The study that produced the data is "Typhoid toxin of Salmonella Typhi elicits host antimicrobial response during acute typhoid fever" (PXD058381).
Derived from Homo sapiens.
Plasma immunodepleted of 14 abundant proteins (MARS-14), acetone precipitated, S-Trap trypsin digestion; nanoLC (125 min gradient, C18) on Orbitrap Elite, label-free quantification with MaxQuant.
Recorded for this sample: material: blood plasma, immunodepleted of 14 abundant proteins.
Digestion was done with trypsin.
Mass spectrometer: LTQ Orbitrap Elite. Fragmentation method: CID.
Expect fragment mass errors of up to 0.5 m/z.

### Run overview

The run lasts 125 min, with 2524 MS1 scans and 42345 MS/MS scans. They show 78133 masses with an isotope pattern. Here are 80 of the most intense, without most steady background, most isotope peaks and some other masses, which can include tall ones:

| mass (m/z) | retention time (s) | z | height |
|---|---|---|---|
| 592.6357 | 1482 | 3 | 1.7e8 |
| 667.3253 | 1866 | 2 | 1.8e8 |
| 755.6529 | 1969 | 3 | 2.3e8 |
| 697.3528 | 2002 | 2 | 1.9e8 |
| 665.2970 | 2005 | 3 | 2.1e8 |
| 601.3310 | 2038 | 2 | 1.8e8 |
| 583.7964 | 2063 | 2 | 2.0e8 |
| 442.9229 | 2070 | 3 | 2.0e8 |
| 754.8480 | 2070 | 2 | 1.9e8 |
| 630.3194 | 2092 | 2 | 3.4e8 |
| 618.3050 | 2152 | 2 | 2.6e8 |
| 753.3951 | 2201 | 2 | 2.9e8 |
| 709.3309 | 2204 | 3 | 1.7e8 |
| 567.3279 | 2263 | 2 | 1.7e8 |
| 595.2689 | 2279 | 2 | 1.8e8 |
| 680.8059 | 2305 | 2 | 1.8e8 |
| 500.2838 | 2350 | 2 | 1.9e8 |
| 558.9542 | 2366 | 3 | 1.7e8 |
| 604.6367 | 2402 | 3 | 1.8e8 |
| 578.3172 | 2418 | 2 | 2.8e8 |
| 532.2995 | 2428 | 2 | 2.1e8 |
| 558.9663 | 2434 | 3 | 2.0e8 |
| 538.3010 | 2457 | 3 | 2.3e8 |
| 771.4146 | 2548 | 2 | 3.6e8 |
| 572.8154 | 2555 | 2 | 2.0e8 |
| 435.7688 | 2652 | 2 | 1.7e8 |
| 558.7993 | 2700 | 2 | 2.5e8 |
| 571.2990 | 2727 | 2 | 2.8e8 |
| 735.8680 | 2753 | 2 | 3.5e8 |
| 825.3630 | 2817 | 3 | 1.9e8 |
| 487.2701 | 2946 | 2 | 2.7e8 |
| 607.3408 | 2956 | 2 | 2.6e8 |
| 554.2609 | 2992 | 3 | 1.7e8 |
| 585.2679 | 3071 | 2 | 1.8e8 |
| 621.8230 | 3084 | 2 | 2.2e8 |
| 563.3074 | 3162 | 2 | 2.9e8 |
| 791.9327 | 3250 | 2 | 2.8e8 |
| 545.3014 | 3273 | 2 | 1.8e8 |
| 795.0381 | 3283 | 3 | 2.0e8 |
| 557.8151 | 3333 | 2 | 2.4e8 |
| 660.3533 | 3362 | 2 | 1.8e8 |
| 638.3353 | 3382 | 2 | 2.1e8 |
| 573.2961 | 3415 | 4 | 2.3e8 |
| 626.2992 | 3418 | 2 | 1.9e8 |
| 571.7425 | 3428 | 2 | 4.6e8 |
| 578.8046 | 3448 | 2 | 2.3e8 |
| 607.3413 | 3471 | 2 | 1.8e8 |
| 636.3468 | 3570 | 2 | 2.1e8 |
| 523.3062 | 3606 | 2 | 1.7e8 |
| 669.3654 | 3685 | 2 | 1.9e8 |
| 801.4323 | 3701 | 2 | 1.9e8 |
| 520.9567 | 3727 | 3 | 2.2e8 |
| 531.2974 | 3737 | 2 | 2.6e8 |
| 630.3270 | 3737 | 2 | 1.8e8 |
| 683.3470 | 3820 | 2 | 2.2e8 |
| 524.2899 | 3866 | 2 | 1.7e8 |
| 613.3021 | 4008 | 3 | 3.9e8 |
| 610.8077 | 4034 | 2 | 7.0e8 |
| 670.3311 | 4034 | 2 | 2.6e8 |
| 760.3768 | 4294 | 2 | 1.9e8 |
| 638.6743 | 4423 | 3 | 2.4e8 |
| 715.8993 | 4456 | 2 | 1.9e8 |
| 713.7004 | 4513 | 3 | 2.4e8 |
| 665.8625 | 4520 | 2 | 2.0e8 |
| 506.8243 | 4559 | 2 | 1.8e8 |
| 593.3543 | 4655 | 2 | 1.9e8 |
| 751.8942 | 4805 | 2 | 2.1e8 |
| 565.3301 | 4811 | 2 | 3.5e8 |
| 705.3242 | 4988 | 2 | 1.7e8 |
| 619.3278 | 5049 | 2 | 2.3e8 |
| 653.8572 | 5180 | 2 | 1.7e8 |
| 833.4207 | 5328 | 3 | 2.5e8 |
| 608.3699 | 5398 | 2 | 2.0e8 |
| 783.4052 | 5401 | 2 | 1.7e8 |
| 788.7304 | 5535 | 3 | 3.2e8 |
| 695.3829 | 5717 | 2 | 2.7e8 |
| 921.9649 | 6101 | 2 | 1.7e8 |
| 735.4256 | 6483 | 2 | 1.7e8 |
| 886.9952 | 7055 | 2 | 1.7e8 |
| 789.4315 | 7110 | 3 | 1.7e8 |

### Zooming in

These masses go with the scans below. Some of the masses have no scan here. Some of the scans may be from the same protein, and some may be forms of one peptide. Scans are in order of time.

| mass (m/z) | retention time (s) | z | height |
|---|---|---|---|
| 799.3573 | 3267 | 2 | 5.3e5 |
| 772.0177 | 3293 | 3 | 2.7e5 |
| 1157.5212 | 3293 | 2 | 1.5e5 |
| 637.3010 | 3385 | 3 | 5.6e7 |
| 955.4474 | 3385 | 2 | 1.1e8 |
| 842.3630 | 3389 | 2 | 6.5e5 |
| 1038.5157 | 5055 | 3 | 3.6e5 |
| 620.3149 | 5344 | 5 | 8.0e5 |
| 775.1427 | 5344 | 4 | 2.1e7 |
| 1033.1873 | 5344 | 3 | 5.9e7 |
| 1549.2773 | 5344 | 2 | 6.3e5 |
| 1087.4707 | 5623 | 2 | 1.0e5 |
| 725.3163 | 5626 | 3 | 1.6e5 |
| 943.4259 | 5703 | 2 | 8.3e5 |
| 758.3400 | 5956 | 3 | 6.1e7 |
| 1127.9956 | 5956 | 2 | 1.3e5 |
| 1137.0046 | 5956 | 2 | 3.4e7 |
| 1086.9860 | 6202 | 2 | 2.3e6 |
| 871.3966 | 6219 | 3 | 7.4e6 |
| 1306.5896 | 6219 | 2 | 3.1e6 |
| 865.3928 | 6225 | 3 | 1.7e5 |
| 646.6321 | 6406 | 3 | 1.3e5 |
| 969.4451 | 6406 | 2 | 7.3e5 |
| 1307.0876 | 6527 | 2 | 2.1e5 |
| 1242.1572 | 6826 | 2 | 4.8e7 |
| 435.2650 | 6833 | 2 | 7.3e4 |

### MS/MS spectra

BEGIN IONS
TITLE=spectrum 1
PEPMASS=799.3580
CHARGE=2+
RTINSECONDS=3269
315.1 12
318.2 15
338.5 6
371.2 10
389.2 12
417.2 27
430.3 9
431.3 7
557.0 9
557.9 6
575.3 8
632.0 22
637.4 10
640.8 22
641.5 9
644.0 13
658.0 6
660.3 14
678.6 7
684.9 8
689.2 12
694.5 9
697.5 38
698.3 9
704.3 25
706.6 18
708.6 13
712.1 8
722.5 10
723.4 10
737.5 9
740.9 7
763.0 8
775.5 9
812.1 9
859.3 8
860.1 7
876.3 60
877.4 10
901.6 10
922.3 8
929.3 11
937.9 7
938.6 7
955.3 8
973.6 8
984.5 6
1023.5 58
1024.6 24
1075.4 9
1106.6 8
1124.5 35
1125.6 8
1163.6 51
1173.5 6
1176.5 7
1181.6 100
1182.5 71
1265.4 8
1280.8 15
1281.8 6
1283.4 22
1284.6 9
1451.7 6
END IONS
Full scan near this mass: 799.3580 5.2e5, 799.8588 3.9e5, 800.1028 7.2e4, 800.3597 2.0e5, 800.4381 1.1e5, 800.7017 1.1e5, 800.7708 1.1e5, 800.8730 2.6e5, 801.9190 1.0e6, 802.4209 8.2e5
Call: ADMVGTFTDTEDPAK
How sure: 99%
Fragment ions:
315.1  y3
430.3  y4
660.3  y6
775.5  y7
876.3  y8
1023.5  y9
1124.5  y10
1181.6  y11
640.8  y12^2+
706.6  y13^2+
318.2  b3
417.2  b4
575.3  b6
722.5  b7
938.6  b9
1283.4  b12
1451.7  b14
1106.6  y10-H2O
632.0  y12-H2O^2+
697.5  y13-H2O^2+
704.3  b7-H2O
1265.4  b12-H2O
389.2  a4
877.4  y8 isotope
1024.6  y9 isotope
1125.6  y10 isotope
1182.5  y11 isotope

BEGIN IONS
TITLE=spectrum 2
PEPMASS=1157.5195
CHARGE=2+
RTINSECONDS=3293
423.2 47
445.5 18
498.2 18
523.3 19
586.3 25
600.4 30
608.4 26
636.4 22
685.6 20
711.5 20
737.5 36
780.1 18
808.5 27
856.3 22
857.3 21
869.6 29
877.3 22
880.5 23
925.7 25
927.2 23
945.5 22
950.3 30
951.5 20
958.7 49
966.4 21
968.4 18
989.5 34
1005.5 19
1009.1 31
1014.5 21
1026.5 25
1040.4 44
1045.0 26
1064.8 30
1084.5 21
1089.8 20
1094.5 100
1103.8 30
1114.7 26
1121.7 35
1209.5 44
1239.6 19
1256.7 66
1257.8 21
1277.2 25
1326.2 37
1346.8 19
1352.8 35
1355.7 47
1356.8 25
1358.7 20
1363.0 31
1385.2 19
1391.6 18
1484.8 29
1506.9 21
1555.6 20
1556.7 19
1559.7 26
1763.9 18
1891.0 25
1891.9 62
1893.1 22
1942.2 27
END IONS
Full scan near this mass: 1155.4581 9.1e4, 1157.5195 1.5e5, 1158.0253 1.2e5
Call: LLATLC[+57.0215]SAEVC[+57.0215]QC[+57.0215]AEGKC[+47.9847]PR
How sure: 85%
Could also be: something unlisted, probability 15%
Fragment ions:
423.2  y3
608.4  y5
737.5  y6
808.5  y7
1256.7  y10
1355.7  y11
1484.8  y12
958.7  y16^2+
1009.1  y17^2+
1346.8  b12
1506.9  b13
1763.9  b16
1891.9  b17
1239.6  y10-NH3
1559.7  b14-H2O
1257.8  y10 isotope
1356.8  y11 isotope
1893.1  b17 isotope

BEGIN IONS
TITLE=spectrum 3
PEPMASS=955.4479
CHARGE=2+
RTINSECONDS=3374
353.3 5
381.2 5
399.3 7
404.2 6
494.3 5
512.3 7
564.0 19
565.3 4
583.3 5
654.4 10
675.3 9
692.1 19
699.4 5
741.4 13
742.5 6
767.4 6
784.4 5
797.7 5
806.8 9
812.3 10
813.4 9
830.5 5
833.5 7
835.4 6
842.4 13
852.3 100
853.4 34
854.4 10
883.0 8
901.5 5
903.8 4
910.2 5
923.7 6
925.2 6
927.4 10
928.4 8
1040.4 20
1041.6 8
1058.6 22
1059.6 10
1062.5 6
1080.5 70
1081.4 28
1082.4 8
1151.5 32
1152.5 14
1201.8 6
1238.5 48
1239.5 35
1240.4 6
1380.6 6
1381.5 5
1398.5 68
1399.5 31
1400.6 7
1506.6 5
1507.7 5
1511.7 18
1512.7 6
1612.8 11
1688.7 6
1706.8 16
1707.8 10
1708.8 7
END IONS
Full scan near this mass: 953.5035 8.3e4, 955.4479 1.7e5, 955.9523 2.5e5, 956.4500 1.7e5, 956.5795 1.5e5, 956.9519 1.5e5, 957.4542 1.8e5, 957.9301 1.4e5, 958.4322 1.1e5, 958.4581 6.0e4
Against scan 2, the neutral mass is about 404.14 Da lighter. Shared peaks include that scan's b13. Moved by the same mass, divided by the ion's charge: scan 2's y7 to 404.2 (y4 here), y10 to 852.3 (y7 here), y12 to 1080.5 (y9 here), y17^2+ to 806.8 (y14^2+ here).
Call: LLATLC[+57.0215]SAEVC[+57.0215]QC[+57.0215]AEGK
How sure: 99%
Fragment ions:
404.2  y4
692.1  y6
852.3  y7
1080.5  y9
1151.5  y10
1238.5  y11
1398.5  y12
1511.7  y13
1612.8  y14
806.8  y14^2+
842.4  y15^2+
399.3  b4
512.3  b5
830.5  b8
1058.6  b10
1506.6  b13
1706.8  b15
675.3  y6-NH3
835.4  y7-NH3
1062.5  y9-H2O
1380.6  y12-H2O
381.2  b4-H2O
494.3  b5-H2O
654.4  b6-H2O
741.4  b7-H2O
812.3  b8-H2O
1688.7  b15-H2O
742.5  b7-H2O isotope
853.4  y7 isotope
1059.6  b10 isotope
1081.4  y9 isotope
1152.5  y10 isotope
1239.5  y11 isotope
1399.5  y12 isotope
1512.7  y13 isotope
1707.8  b15 isotope

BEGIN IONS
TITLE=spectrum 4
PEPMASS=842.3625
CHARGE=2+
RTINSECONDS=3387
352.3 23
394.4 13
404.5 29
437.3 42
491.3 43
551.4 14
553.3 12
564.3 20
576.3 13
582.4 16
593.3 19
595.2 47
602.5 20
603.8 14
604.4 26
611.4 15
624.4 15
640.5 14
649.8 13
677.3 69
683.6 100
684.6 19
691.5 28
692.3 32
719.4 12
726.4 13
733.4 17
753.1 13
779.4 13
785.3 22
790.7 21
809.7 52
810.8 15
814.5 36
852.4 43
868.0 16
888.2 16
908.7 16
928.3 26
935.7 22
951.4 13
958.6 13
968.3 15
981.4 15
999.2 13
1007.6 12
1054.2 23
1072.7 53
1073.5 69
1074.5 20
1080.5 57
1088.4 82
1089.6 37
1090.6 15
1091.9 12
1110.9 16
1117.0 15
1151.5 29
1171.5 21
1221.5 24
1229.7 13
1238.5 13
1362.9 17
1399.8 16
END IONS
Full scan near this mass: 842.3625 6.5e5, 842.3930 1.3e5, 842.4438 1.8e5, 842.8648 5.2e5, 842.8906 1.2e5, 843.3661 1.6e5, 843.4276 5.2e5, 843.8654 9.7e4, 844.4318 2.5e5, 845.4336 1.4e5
Compared with scan 3, this peptide measures about 226.17 Da lighter. Shared peaks include that scan's y6, y7, y9, y10 and y11. Moved by the same mass: scan 3's b8 to 604.4 (b6 here).
Call: ATLC[+57.0215]SAEVC[+57.0215]QC[+57.0215]AEGK
How sure: 99%
Fragment ions:
564.3  y5
692.3  y6
852.4  y7
951.4  y8
1080.5  y9
1151.5  y10
1238.5  y11
604.4  b6
733.4  b7
1221.5  y11-NH3
814.5  b8-H2O
576.3  a6 or y10^2+

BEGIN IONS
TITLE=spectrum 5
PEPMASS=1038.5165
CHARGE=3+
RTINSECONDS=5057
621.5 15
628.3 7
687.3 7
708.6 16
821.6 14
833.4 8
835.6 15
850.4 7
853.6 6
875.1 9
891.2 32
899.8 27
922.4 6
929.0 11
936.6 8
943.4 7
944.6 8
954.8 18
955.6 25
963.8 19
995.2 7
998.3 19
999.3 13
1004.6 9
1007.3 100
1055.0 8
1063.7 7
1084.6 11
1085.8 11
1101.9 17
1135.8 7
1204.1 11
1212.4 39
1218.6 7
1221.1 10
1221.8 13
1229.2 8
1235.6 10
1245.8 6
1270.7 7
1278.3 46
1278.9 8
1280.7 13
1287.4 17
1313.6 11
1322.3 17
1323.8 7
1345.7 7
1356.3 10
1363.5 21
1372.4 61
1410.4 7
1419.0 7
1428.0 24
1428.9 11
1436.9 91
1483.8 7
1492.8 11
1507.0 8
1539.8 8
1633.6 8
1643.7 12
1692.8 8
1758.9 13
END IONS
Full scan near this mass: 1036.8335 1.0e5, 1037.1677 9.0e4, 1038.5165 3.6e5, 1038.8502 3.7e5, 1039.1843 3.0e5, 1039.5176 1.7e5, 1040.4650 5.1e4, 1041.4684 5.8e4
Call: LQETSNW[+15.9949]LLSQQQADGSFQDLSPVIHR
How sure: 85%
Could also be: something unlisted, probability 15%
Fragment ions:
621.5  y5
708.6  y6
821.6  y7
936.6  y8
835.6  y15^2+
963.8  y17^2+
1007.3  y18^2+
1063.7  y19^2+
1221.1  y21^2+
1278.3  y22^2+
1372.4  y24^2+
1436.9  y25^2+
1101.9  b9
1643.7  b14
1758.9  b15
1280.7  y11-H2O
954.8  y17-H2O^2+
998.3  y18-H2O^2+
1212.4  y21-H2O^2+
1363.5  y24-H2O^2+
1084.6  b9-NH3
899.8  y16^2+ or b16-H2O^2+

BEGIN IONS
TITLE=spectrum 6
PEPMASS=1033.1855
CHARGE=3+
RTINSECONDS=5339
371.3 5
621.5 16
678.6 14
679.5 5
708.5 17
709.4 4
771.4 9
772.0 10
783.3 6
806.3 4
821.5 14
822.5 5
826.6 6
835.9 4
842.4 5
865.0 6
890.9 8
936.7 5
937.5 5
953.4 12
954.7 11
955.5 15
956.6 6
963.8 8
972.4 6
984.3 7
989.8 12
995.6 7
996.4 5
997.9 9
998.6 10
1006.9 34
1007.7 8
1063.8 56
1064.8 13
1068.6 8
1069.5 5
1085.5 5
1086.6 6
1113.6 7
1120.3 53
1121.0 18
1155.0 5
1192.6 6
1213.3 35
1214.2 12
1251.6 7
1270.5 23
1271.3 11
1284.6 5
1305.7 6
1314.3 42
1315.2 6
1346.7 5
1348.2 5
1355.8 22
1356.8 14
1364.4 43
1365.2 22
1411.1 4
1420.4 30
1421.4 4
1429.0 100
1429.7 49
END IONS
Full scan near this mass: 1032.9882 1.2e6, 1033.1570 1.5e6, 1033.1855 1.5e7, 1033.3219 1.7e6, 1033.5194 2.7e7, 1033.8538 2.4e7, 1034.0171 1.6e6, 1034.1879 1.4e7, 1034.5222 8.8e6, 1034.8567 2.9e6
Against scan 5, this peptide measures about 15.99 Da lighter. Shared peaks include that scan's y5, y6, y7, y8, y17^2+, y18^2+ and y19^2+. Shifted by that mass, divided by the ion's charge: scan 5's b9 to 1085.5, y21^2+ to 1213.3, y22^2+ to 1270.5, y24^2+ to 1364.4, y25^2+ to 1429.0.
Call: LQETSNWLLSQQQADGSFQDLSPVIHR
How sure: 99%
Fragment ions:
621.5  y5
708.5  y6
821.5  y7
936.7  y8
1355.8  y12
678.6  y12^2+
771.4  y14^2+
963.8  y17^2+
1006.9  y18^2+
1063.8  y19^2+
1120.3  y20^2+
1213.3  y21^2+
1270.5  y22^2+
1364.4  y24^2+
1429.0  y25^2+
371.3  b3
972.4  b8
1085.5  b9
842.4  b7-NH3
955.5  b8-NH3
1068.6  b9-NH3
709.4  y6 isotope
822.5  y7 isotope
956.6  b8-NH3 isotope
1069.5  b9-NH3 isotope
1356.8  y12 isotope

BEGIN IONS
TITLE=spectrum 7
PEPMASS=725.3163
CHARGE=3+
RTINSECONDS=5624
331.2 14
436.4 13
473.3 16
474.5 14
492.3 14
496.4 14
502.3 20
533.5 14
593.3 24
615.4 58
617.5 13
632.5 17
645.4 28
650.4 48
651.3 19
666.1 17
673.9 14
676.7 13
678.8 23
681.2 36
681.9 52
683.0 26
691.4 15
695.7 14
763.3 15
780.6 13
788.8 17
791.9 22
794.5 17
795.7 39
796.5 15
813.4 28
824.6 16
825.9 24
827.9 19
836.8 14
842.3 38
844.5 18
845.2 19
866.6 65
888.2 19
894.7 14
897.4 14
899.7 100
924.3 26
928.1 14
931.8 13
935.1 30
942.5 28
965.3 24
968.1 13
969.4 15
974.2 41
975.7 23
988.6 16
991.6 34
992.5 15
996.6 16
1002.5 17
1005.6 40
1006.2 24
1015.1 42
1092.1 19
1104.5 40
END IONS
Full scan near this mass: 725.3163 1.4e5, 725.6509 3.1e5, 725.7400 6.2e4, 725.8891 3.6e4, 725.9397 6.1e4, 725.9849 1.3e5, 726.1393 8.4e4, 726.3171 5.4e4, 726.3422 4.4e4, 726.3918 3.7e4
Call: AAC[+57.0215]AQLNDFLQEYGTQGC[+57.0215]Q
How sure: 99%
Fragment ions:
492.3  y4
593.3  y5
650.4  y6
813.4  y7
942.5  y8
502.3  b5
615.4  b6
844.5  b8
991.6  b9
496.4  b9^2+
1104.5  b10
681.2  b12^2+
842.3  b15^2+
1005.6  b18-H2O^2+
651.3  y6 isotope
992.5  b9 isotope

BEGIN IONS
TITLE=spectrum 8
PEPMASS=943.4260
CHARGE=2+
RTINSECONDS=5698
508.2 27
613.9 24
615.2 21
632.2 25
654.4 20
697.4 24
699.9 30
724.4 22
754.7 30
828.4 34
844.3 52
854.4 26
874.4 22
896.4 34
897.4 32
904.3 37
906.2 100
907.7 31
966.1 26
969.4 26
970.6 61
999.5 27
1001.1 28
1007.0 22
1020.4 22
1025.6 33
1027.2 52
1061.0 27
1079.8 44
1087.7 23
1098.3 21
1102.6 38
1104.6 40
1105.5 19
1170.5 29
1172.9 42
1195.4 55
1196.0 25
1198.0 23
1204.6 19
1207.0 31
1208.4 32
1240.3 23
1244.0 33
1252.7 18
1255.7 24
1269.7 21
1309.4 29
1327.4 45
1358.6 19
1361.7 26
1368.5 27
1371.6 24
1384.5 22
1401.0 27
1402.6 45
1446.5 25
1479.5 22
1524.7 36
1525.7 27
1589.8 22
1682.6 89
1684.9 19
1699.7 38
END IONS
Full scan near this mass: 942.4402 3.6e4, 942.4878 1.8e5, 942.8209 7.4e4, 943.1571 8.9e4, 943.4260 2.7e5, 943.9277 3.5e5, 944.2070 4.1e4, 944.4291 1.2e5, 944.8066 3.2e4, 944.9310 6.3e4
Compared with scan 7, this peptide measures about 288.09 Da lighter. The peaks in common include that scan's b6, b8 and b10. Shifted by that mass: that scan's y8 to 654.4 (y6 here).
Call: AAC[+57.0215]AQLNDFLQEYGTQG
How sure: 85%
Could also be: something unlisted, probability 15%
Fragment ions:
654.4  y6
1384.5  y12
615.2  b6
844.3  b8
1104.6  b10
1361.7  b12
1524.7  b13
1682.6  b15
508.2  y5-NH3
1204.6  a11
1105.5  b10 isotope
1525.7  b13 isotope

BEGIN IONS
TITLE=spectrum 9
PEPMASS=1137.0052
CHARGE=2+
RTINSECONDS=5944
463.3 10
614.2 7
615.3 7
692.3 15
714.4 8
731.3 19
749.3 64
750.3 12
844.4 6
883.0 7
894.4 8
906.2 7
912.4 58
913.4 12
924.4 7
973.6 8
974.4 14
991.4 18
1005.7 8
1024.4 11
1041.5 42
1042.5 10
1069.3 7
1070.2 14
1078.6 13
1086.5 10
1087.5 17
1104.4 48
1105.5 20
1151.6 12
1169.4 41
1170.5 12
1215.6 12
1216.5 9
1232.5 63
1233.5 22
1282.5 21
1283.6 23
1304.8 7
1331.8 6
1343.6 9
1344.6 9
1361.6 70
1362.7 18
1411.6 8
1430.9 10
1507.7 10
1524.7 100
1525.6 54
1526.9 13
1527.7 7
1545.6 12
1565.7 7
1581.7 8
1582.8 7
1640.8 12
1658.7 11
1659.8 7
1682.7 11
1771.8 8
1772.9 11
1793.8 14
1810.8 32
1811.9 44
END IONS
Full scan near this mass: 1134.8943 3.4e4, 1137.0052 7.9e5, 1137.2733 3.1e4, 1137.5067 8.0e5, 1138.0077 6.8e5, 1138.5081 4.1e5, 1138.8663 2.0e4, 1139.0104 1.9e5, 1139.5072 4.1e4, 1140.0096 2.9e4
Against scan 7, the neutral mass is about 99.07 Da heavier. Recurring here: that scan's b8, b9 and b10. Moved by the same mass: scan 7's y5 to 692.3 (y6 here), y6 to 749.3 (y7 here), y7 to 912.4 (y8 here), y8 to 1041.5 (y9 here).
Call: AAC[+57.0215]AQLNDFLQEYGTQGC[+57.0215]QV
How sure: 99%
Fragment ions:
463.3  y4
692.3  y6
749.3  y7
912.4  y8
1041.5  y9
1169.4  y10
1282.5  y11
1658.7  y14
1771.8  y15
844.4  b8
991.4  b9
1104.4  b10
1232.5  b11
1361.6  b12
1524.7  b13
1581.7  b14
1682.7  b15
1810.8  b16
731.3  y7-H2O
894.4  y8-H2O
1024.4  y9-NH3
1411.6  y12-H2O
973.6  b9-H2O
974.4  b9-NH3
1086.5  b10-H2O
1087.5  b10-NH3
1215.6  b11-NH3
1343.6  b12-H2O
1793.8  b16-NH3
750.3  y7 isotope
913.4  y8 isotope
1042.5  y9 isotope
1105.5  b10 isotope
1170.5  y10 isotope
1216.5  b11-NH3 isotope
1233.5  b11 isotope
1344.6  b12-H2O isotope
1362.7  b12 isotope
1525.6  b13 isotope
1582.8  b14 isotope
1659.8  y14 isotope
1811.9  b16 isotope

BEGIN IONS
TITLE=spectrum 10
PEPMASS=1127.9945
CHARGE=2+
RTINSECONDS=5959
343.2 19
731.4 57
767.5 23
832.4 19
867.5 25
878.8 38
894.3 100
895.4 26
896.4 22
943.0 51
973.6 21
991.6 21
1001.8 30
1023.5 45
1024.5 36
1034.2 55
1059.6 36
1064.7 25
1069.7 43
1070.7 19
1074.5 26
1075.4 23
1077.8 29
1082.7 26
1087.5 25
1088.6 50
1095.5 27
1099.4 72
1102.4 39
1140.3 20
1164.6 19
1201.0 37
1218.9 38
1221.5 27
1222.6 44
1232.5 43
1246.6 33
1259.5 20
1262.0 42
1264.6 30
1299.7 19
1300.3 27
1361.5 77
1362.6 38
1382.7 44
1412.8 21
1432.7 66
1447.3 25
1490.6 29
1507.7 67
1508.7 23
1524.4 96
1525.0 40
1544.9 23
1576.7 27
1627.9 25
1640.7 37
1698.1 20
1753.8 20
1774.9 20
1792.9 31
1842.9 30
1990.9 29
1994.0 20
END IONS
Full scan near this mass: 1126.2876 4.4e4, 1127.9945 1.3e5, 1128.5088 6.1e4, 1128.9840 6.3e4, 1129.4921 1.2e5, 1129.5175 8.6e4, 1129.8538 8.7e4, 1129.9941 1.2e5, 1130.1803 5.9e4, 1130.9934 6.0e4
Call: AAC[+57.0215]AQLNDFLQEYGT[-18.0106]QGC[+57.0215]QV
How sure: 40%
Could also be: something unlisted, probability 60%
Fragment ions:
731.4  y7
894.3  y8
1023.5  y9
1264.6  y11
1640.7  y14
1753.8  y15
991.6  b9
1232.5  b11
1361.5  b12
1792.9  b16
1087.5  b10-NH3
1774.9  b16-H2O
895.4  y8 isotope
1024.5  y9 isotope
1362.6  b12 isotope

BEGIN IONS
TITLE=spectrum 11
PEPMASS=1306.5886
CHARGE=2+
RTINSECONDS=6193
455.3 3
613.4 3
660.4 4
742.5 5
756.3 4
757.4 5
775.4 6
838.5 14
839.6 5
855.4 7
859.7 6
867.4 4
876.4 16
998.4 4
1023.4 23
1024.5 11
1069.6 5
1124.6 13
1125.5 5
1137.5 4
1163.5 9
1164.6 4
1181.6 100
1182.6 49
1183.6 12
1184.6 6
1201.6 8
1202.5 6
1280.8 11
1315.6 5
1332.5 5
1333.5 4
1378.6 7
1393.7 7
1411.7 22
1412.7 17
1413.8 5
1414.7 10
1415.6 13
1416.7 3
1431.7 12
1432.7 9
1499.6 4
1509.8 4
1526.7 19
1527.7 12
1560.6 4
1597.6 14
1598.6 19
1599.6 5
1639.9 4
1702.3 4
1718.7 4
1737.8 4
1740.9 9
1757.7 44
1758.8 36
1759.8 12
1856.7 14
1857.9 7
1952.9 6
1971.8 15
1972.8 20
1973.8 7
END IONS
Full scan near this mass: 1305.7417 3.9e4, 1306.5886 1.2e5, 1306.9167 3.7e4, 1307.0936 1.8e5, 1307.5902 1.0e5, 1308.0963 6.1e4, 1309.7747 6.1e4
Compared with scan 1, this peptide measures about 1014.46 Da heavier. Recurring here: that scan's y6, y7, y8, y9, y10 and y11. Shifted by that mass: that scan's b3 to 1332.5 (b11 here), b4 to 1431.7 (b12 here), b9 to 1952.9 (b17 here).
Call: LLNNWDVC[+57.0215]ADMVGTFTDTEDPAK
How sure: 99%
Fragment ions:
660.4  y6
775.4  y7
876.4  y8
1023.4  y9
1124.6  y10
1181.6  y11
1280.8  y12
1411.7  y13
1526.7  y14
1597.6  y15
1757.7  y16
1856.7  y17
1971.8  y18
455.3  b4
756.3  b6
855.4  b7
1201.6  b10
1332.5  b11
1431.7  b12
1952.9  b17
757.4  y7-H2O
1163.5  y11-H2O
1393.7  y13-H2O
838.5  b7-NH3
998.4  b8-NH3
1069.6  b9-NH3
1315.6  b11-NH3
1414.7  b12-NH3
1718.7  b15-H2O
613.4  a5
839.6  b7-NH3 isotope
1024.5  y9 isotope
1125.5  y10 isotope
1164.6  y11-H2O isotope
1182.6  y11 isotope
1202.5  b10 isotope
1333.5  b11 isotope
1412.7  y13 isotope
1432.7  b12 isotope
1527.7  y14 isotope
1758.8  y16 isotope
1857.9  y17 isotope
1972.8  y18 isotope

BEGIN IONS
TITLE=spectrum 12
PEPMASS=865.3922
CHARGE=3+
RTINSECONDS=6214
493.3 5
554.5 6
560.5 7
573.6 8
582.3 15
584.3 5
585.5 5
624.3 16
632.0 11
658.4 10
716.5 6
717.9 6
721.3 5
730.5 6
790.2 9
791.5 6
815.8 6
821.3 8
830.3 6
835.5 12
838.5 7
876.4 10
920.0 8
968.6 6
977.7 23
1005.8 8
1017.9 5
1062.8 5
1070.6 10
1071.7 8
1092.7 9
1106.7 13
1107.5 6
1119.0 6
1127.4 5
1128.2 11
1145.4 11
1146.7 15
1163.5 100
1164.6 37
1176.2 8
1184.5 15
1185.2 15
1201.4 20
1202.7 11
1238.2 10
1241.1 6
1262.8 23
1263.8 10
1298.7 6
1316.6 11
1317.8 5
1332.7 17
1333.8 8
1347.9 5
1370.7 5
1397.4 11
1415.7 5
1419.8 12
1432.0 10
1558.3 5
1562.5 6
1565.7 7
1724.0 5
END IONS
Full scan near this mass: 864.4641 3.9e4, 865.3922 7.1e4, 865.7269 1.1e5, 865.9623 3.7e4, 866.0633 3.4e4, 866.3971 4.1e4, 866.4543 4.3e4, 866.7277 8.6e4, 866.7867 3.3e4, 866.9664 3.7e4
Call: LLNNWDVC[+57.0215]ADMVGT[-18.0106]FTDTEDPAK
How sure: 30%
Could also be: LLNNWDVC[+57.0215]ADMVGTFTD[-18.0106]TEDPAK, probability 20%; LLNNWDVC[+57.0215]ADMVGTFTDTED[-18.0106]PAK, probability 15%; LLNNWDVC[+57.0215]ADMVGTFTDT[-18.0106]EDPAK, probability 10%; something unlisted, probability 25%
Fragment ions under the best match:
876.4  y8
1106.7  y10
1163.5  y11
582.3  y11^2+
1262.8  y12
632.0  y12^2+
920.0  y17^2+
977.7  y18^2+
1070.6  y19^2+
1241.1  y22^2+
1201.4  b10
1332.7  b11
1432.0  b12
716.5  b12^2+
1146.7  y11-NH3
624.3  b5-NH3
838.5  b7-NH3
1184.5  y21^2+ or b10-NH3
1164.6  y11 isotope
1263.8  y12 isotope
1333.8  b11 isotope

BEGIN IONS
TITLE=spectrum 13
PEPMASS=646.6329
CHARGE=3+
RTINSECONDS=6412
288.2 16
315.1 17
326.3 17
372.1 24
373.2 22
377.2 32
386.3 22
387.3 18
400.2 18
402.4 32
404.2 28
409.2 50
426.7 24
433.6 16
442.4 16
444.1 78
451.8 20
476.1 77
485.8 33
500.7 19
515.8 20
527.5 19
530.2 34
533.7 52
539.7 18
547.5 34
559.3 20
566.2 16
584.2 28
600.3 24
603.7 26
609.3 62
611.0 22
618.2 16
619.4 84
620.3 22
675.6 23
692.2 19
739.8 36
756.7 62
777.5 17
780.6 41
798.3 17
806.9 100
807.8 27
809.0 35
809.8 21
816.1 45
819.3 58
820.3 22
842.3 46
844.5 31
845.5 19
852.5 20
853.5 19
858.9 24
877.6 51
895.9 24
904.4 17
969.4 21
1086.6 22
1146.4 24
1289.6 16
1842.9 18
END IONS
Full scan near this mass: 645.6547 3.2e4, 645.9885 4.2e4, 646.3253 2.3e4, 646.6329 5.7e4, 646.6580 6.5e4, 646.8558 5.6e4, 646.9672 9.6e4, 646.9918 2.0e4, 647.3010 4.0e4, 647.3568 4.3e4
Relative to scan 3, this peptide measures about 28.00 Da heavier. Recurring here: scan 3's y4, y6, y7, y14^2+ and y15^2+. Moved by the same mass: scan 3's b10 to 1086.6.
Call: [+27.9949]-LLATLC[+57.0215]SAEVC[+57.0215]QC[+57.0215]AEGK
How sure: 85%
Could also be: something unlisted, probability 15%
Fragment ions:
404.2  y4
692.2  y6
852.5  y7
426.7  y7^2+
476.1  y8^2+
756.7  y13^2+
806.9  y14^2+
842.3  y15^2+
326.3  b3
1086.6  b10
315.1  y3-H2O
386.3  y4-H2O
611.0  y11-H2O^2+
409.2  b4-H2O
969.4  b9-H2O
858.9  b15-H2O^2+

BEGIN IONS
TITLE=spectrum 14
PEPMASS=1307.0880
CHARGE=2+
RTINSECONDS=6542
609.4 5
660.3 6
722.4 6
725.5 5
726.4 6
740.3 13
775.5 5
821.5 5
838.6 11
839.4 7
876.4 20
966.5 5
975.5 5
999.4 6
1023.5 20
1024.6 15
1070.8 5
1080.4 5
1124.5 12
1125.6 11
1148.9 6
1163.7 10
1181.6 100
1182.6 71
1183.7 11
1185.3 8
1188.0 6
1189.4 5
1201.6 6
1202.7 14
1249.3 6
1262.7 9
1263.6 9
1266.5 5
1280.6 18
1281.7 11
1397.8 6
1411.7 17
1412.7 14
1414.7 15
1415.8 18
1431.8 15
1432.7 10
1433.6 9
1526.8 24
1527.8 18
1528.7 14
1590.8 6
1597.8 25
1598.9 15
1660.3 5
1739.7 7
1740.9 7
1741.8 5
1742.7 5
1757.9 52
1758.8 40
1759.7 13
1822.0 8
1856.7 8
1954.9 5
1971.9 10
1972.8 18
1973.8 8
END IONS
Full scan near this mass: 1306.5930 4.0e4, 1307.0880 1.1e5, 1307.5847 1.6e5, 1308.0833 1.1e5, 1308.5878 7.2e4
Call: LLN[+0.9840]NWDVC[+57.0215]ADMVGTFTDTEDPAK
How sure: 45%
Could also be: LLNN[+0.9840]WDVC[+57.0215]ADMVGTFTDTEDPAK, probability 40%; something unlisted, probability 15%
Fragment ions under the best match:
660.3  y6
775.5  y7
876.4  y8
1023.5  y9
1124.5  y10
1181.6  y11
1280.6  y12
1411.7  y13
1526.8  y14
1597.8  y15
1757.9  y16
1856.7  y17
1971.9  y18
1202.7  b10
1432.7  b12
1590.8  b14
1163.7  y11-H2O
1262.7  y12-H2O
1263.6  y12-NH3
1739.7  y16-H2O
1954.9  y18-NH3
740.3  b6-NH3
838.6  b7-H2O
999.4  b8-NH3
1414.7  b12-H2O
1024.6  y9 isotope
1182.6  y11 isotope
1281.7  y12 isotope
1412.7  y13 isotope
1433.6  b12 isotope
1527.8  y14 isotope
1598.9  y15 isotope
1740.9  y16-H2O isotope
1758.8  y16 isotope

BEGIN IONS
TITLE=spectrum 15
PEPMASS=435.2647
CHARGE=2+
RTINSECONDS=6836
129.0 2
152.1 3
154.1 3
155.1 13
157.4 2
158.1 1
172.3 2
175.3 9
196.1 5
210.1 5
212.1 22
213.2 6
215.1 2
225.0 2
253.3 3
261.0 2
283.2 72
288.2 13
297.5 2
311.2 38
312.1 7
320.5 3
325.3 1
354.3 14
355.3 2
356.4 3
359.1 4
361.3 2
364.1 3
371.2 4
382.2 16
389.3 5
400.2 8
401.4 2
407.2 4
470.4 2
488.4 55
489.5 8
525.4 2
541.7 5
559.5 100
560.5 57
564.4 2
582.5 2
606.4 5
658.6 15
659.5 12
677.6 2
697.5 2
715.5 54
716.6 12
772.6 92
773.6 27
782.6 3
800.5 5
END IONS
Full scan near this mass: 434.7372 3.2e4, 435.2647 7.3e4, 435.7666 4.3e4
Call: PGGVASLLR
How sure: 99%
Fragment ions:
175.3  y1
288.2  y2
488.4  y4
559.5  y5
658.6  y6
715.5  y7
772.6  y8
155.1  b2
212.1  b3
311.2  b4
382.2  b5
470.4  y4-H2O
697.5  y7-H2O
564.4  b7-H2O
354.3  a5
489.5  y4 isotope
716.6  y7 isotope
773.6  y8 isotope

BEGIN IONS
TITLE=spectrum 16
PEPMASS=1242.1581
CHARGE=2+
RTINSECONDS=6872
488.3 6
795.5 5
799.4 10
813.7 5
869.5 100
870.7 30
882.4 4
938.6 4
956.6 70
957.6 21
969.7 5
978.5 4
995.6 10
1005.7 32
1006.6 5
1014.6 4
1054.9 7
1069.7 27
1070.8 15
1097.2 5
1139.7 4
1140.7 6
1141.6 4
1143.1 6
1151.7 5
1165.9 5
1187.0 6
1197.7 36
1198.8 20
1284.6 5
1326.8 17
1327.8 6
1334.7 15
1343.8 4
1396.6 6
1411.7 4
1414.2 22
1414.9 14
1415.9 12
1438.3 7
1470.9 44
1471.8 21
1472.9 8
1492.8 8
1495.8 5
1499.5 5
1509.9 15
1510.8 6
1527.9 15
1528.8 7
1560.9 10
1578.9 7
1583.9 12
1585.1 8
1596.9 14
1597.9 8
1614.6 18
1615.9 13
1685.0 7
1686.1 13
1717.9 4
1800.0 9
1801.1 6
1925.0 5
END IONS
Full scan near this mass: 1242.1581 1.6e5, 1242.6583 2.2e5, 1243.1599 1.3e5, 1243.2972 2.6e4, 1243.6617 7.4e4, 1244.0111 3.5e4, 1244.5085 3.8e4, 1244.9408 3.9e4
Call: VTASDPLDTLGSEGALSPGGVASLLR
How sure: 99%
Fragment ions:
488.3  y4
869.5  y9
956.6  y10
1069.7  y11
1140.7  y12
1197.7  y13
1326.8  y14
1470.9  y16
1583.9  y17
1685.0  y18
1800.0  y19
1005.7  y21^2+
799.4  b8
1343.8  b14
1414.9  b15
1527.9  b16
1614.6  b17
1925.0  b21
938.6  y10-H2O
882.4  b9-H2O
995.6  b10-H2O
1139.7  b12-H2O
1396.6  b15-H2O
1509.9  b16-H2O
1596.9  b17-H2O
870.7  y9 isotope
957.6  y10 isotope
1070.8  y11 isotope
1141.6  y12 isotope
1198.8  y13 isotope
1327.8  y14 isotope
1415.9  b15 isotope
1471.8  y16 isotope
1510.8  b16-H2O isotope
1528.8  b16 isotope
1597.9  b17-H2O isotope
1801.1  y19 isotope

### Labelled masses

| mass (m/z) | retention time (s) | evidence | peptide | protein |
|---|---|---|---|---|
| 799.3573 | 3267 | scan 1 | ADMVGTFTDTEDPAK | RBP4 |
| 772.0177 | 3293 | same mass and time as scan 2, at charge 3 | LLATLC[+57.0215]SAEVC[+57.0215]QC[+57.0215]AEGKC[+47.9847]PR | C4B (or a close relative) |
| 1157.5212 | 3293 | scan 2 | LLATLC[+57.0215]SAEVC[+57.0215]QC[+57.0215]AEGKC[+47.9847]PR | C4B (or a close relative) |
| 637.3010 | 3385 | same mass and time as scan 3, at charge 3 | LLATLC[+57.0215]SAEVC[+57.0215]QC[+57.0215]AEGK | C4B (or a close relative) |
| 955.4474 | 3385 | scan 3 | LLATLC[+57.0215]SAEVC[+57.0215]QC[+57.0215]AEGK | C4B (or a close relative) |
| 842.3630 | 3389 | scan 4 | ATLC[+57.0215]SAEVC[+57.0215]QC[+57.0215]AEGK | C4B (or a close relative) |
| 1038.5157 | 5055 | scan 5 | LQETSNW[+15.9949]LLSQQQADGSFQDLSPVIHR | C4B |
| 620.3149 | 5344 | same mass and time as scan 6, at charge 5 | LQETSNWLLSQQQADGSFQDLSPVIHR | C4B |
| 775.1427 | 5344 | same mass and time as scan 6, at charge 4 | LQETSNWLLSQQQADGSFQDLSPVIHR | C4B |
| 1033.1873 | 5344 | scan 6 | LQETSNWLLSQQQADGSFQDLSPVIHR | C4B |
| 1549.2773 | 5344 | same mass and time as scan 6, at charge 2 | LQETSNWLLSQQQADGSFQDLSPVIHR | C4B |
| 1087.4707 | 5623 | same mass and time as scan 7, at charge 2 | AAC[+57.0215]AQLNDFLQEYGTQGC[+57.0215]Q | C4B (or a close relative) |
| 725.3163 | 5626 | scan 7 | AAC[+57.0215]AQLNDFLQEYGTQGC[+57.0215]Q | C4B (or a close relative) |
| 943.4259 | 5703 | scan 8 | AAC[+57.0215]AQLNDFLQEYGTQG | C4B (or a close relative) |
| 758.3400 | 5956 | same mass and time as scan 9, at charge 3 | AAC[+57.0215]AQLNDFLQEYGTQGC[+57.0215]QV | C4B (or a close relative) |
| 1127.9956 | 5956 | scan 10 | AAC[+57.0215]AQLNDFLQEYGT[-18.0106]QGC[+57.0215]QV (only a guess) | C4B (or a close relative), if the peptide is right |
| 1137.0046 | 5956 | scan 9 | AAC[+57.0215]AQLNDFLQEYGTQGC[+57.0215]QV | C4B (or a close relative) |
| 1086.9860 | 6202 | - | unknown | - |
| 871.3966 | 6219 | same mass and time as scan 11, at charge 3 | LLNNWDVC[+57.0215]ADMVGTFTDTEDPAK | RBP4 |
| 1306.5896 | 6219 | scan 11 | LLNNWDVC[+57.0215]ADMVGTFTDTEDPAK | RBP4 |
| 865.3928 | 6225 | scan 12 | LLNNWDVC[+57.0215]ADMVGT[-18.0106]FTDTEDPAK (only a guess) | RBP4, if the peptide is right |
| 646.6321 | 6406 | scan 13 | [+27.9949]-LLATLC[+57.0215]SAEVC[+57.0215]QC[+57.0215]AEGK | C4B (or a close relative) |
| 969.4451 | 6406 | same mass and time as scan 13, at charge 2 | [+27.9949]-LLATLC[+57.0215]SAEVC[+57.0215]QC[+57.0215]AEGK | C4B (or a close relative) |
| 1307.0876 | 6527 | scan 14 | LLN[+0.9840]NWDVC[+57.0215]ADMVGTFTDTEDPAK (only a guess) | RBP4, if the peptide is right |
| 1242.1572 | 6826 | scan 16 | VTASDPLDTLGSEGALSPGGVASLLR | C4B (or a close relative) |
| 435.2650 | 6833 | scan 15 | PGGVASLLR | C4B (or a close relative) |

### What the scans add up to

- Scans 1 and 11: 2 peptides of Retinol-binding protein 4 (RBP4, P02753). These scans cover residues 81-103 of its 201 residues. Scans 12 and 14 may belong here too.
- Scans 2, 3, 4, 5, 6, 7, 8, 9, 13, 15 and 16: 9 peptides of Complement C4-B (C4B, P0C0L5). These scans cover residues 980-1005, 1100-1126, 1578-1597 and 1725-1744 of its 1744 residues. 8 of the peptides could also come from a close relative. Scan 10 may belong here too.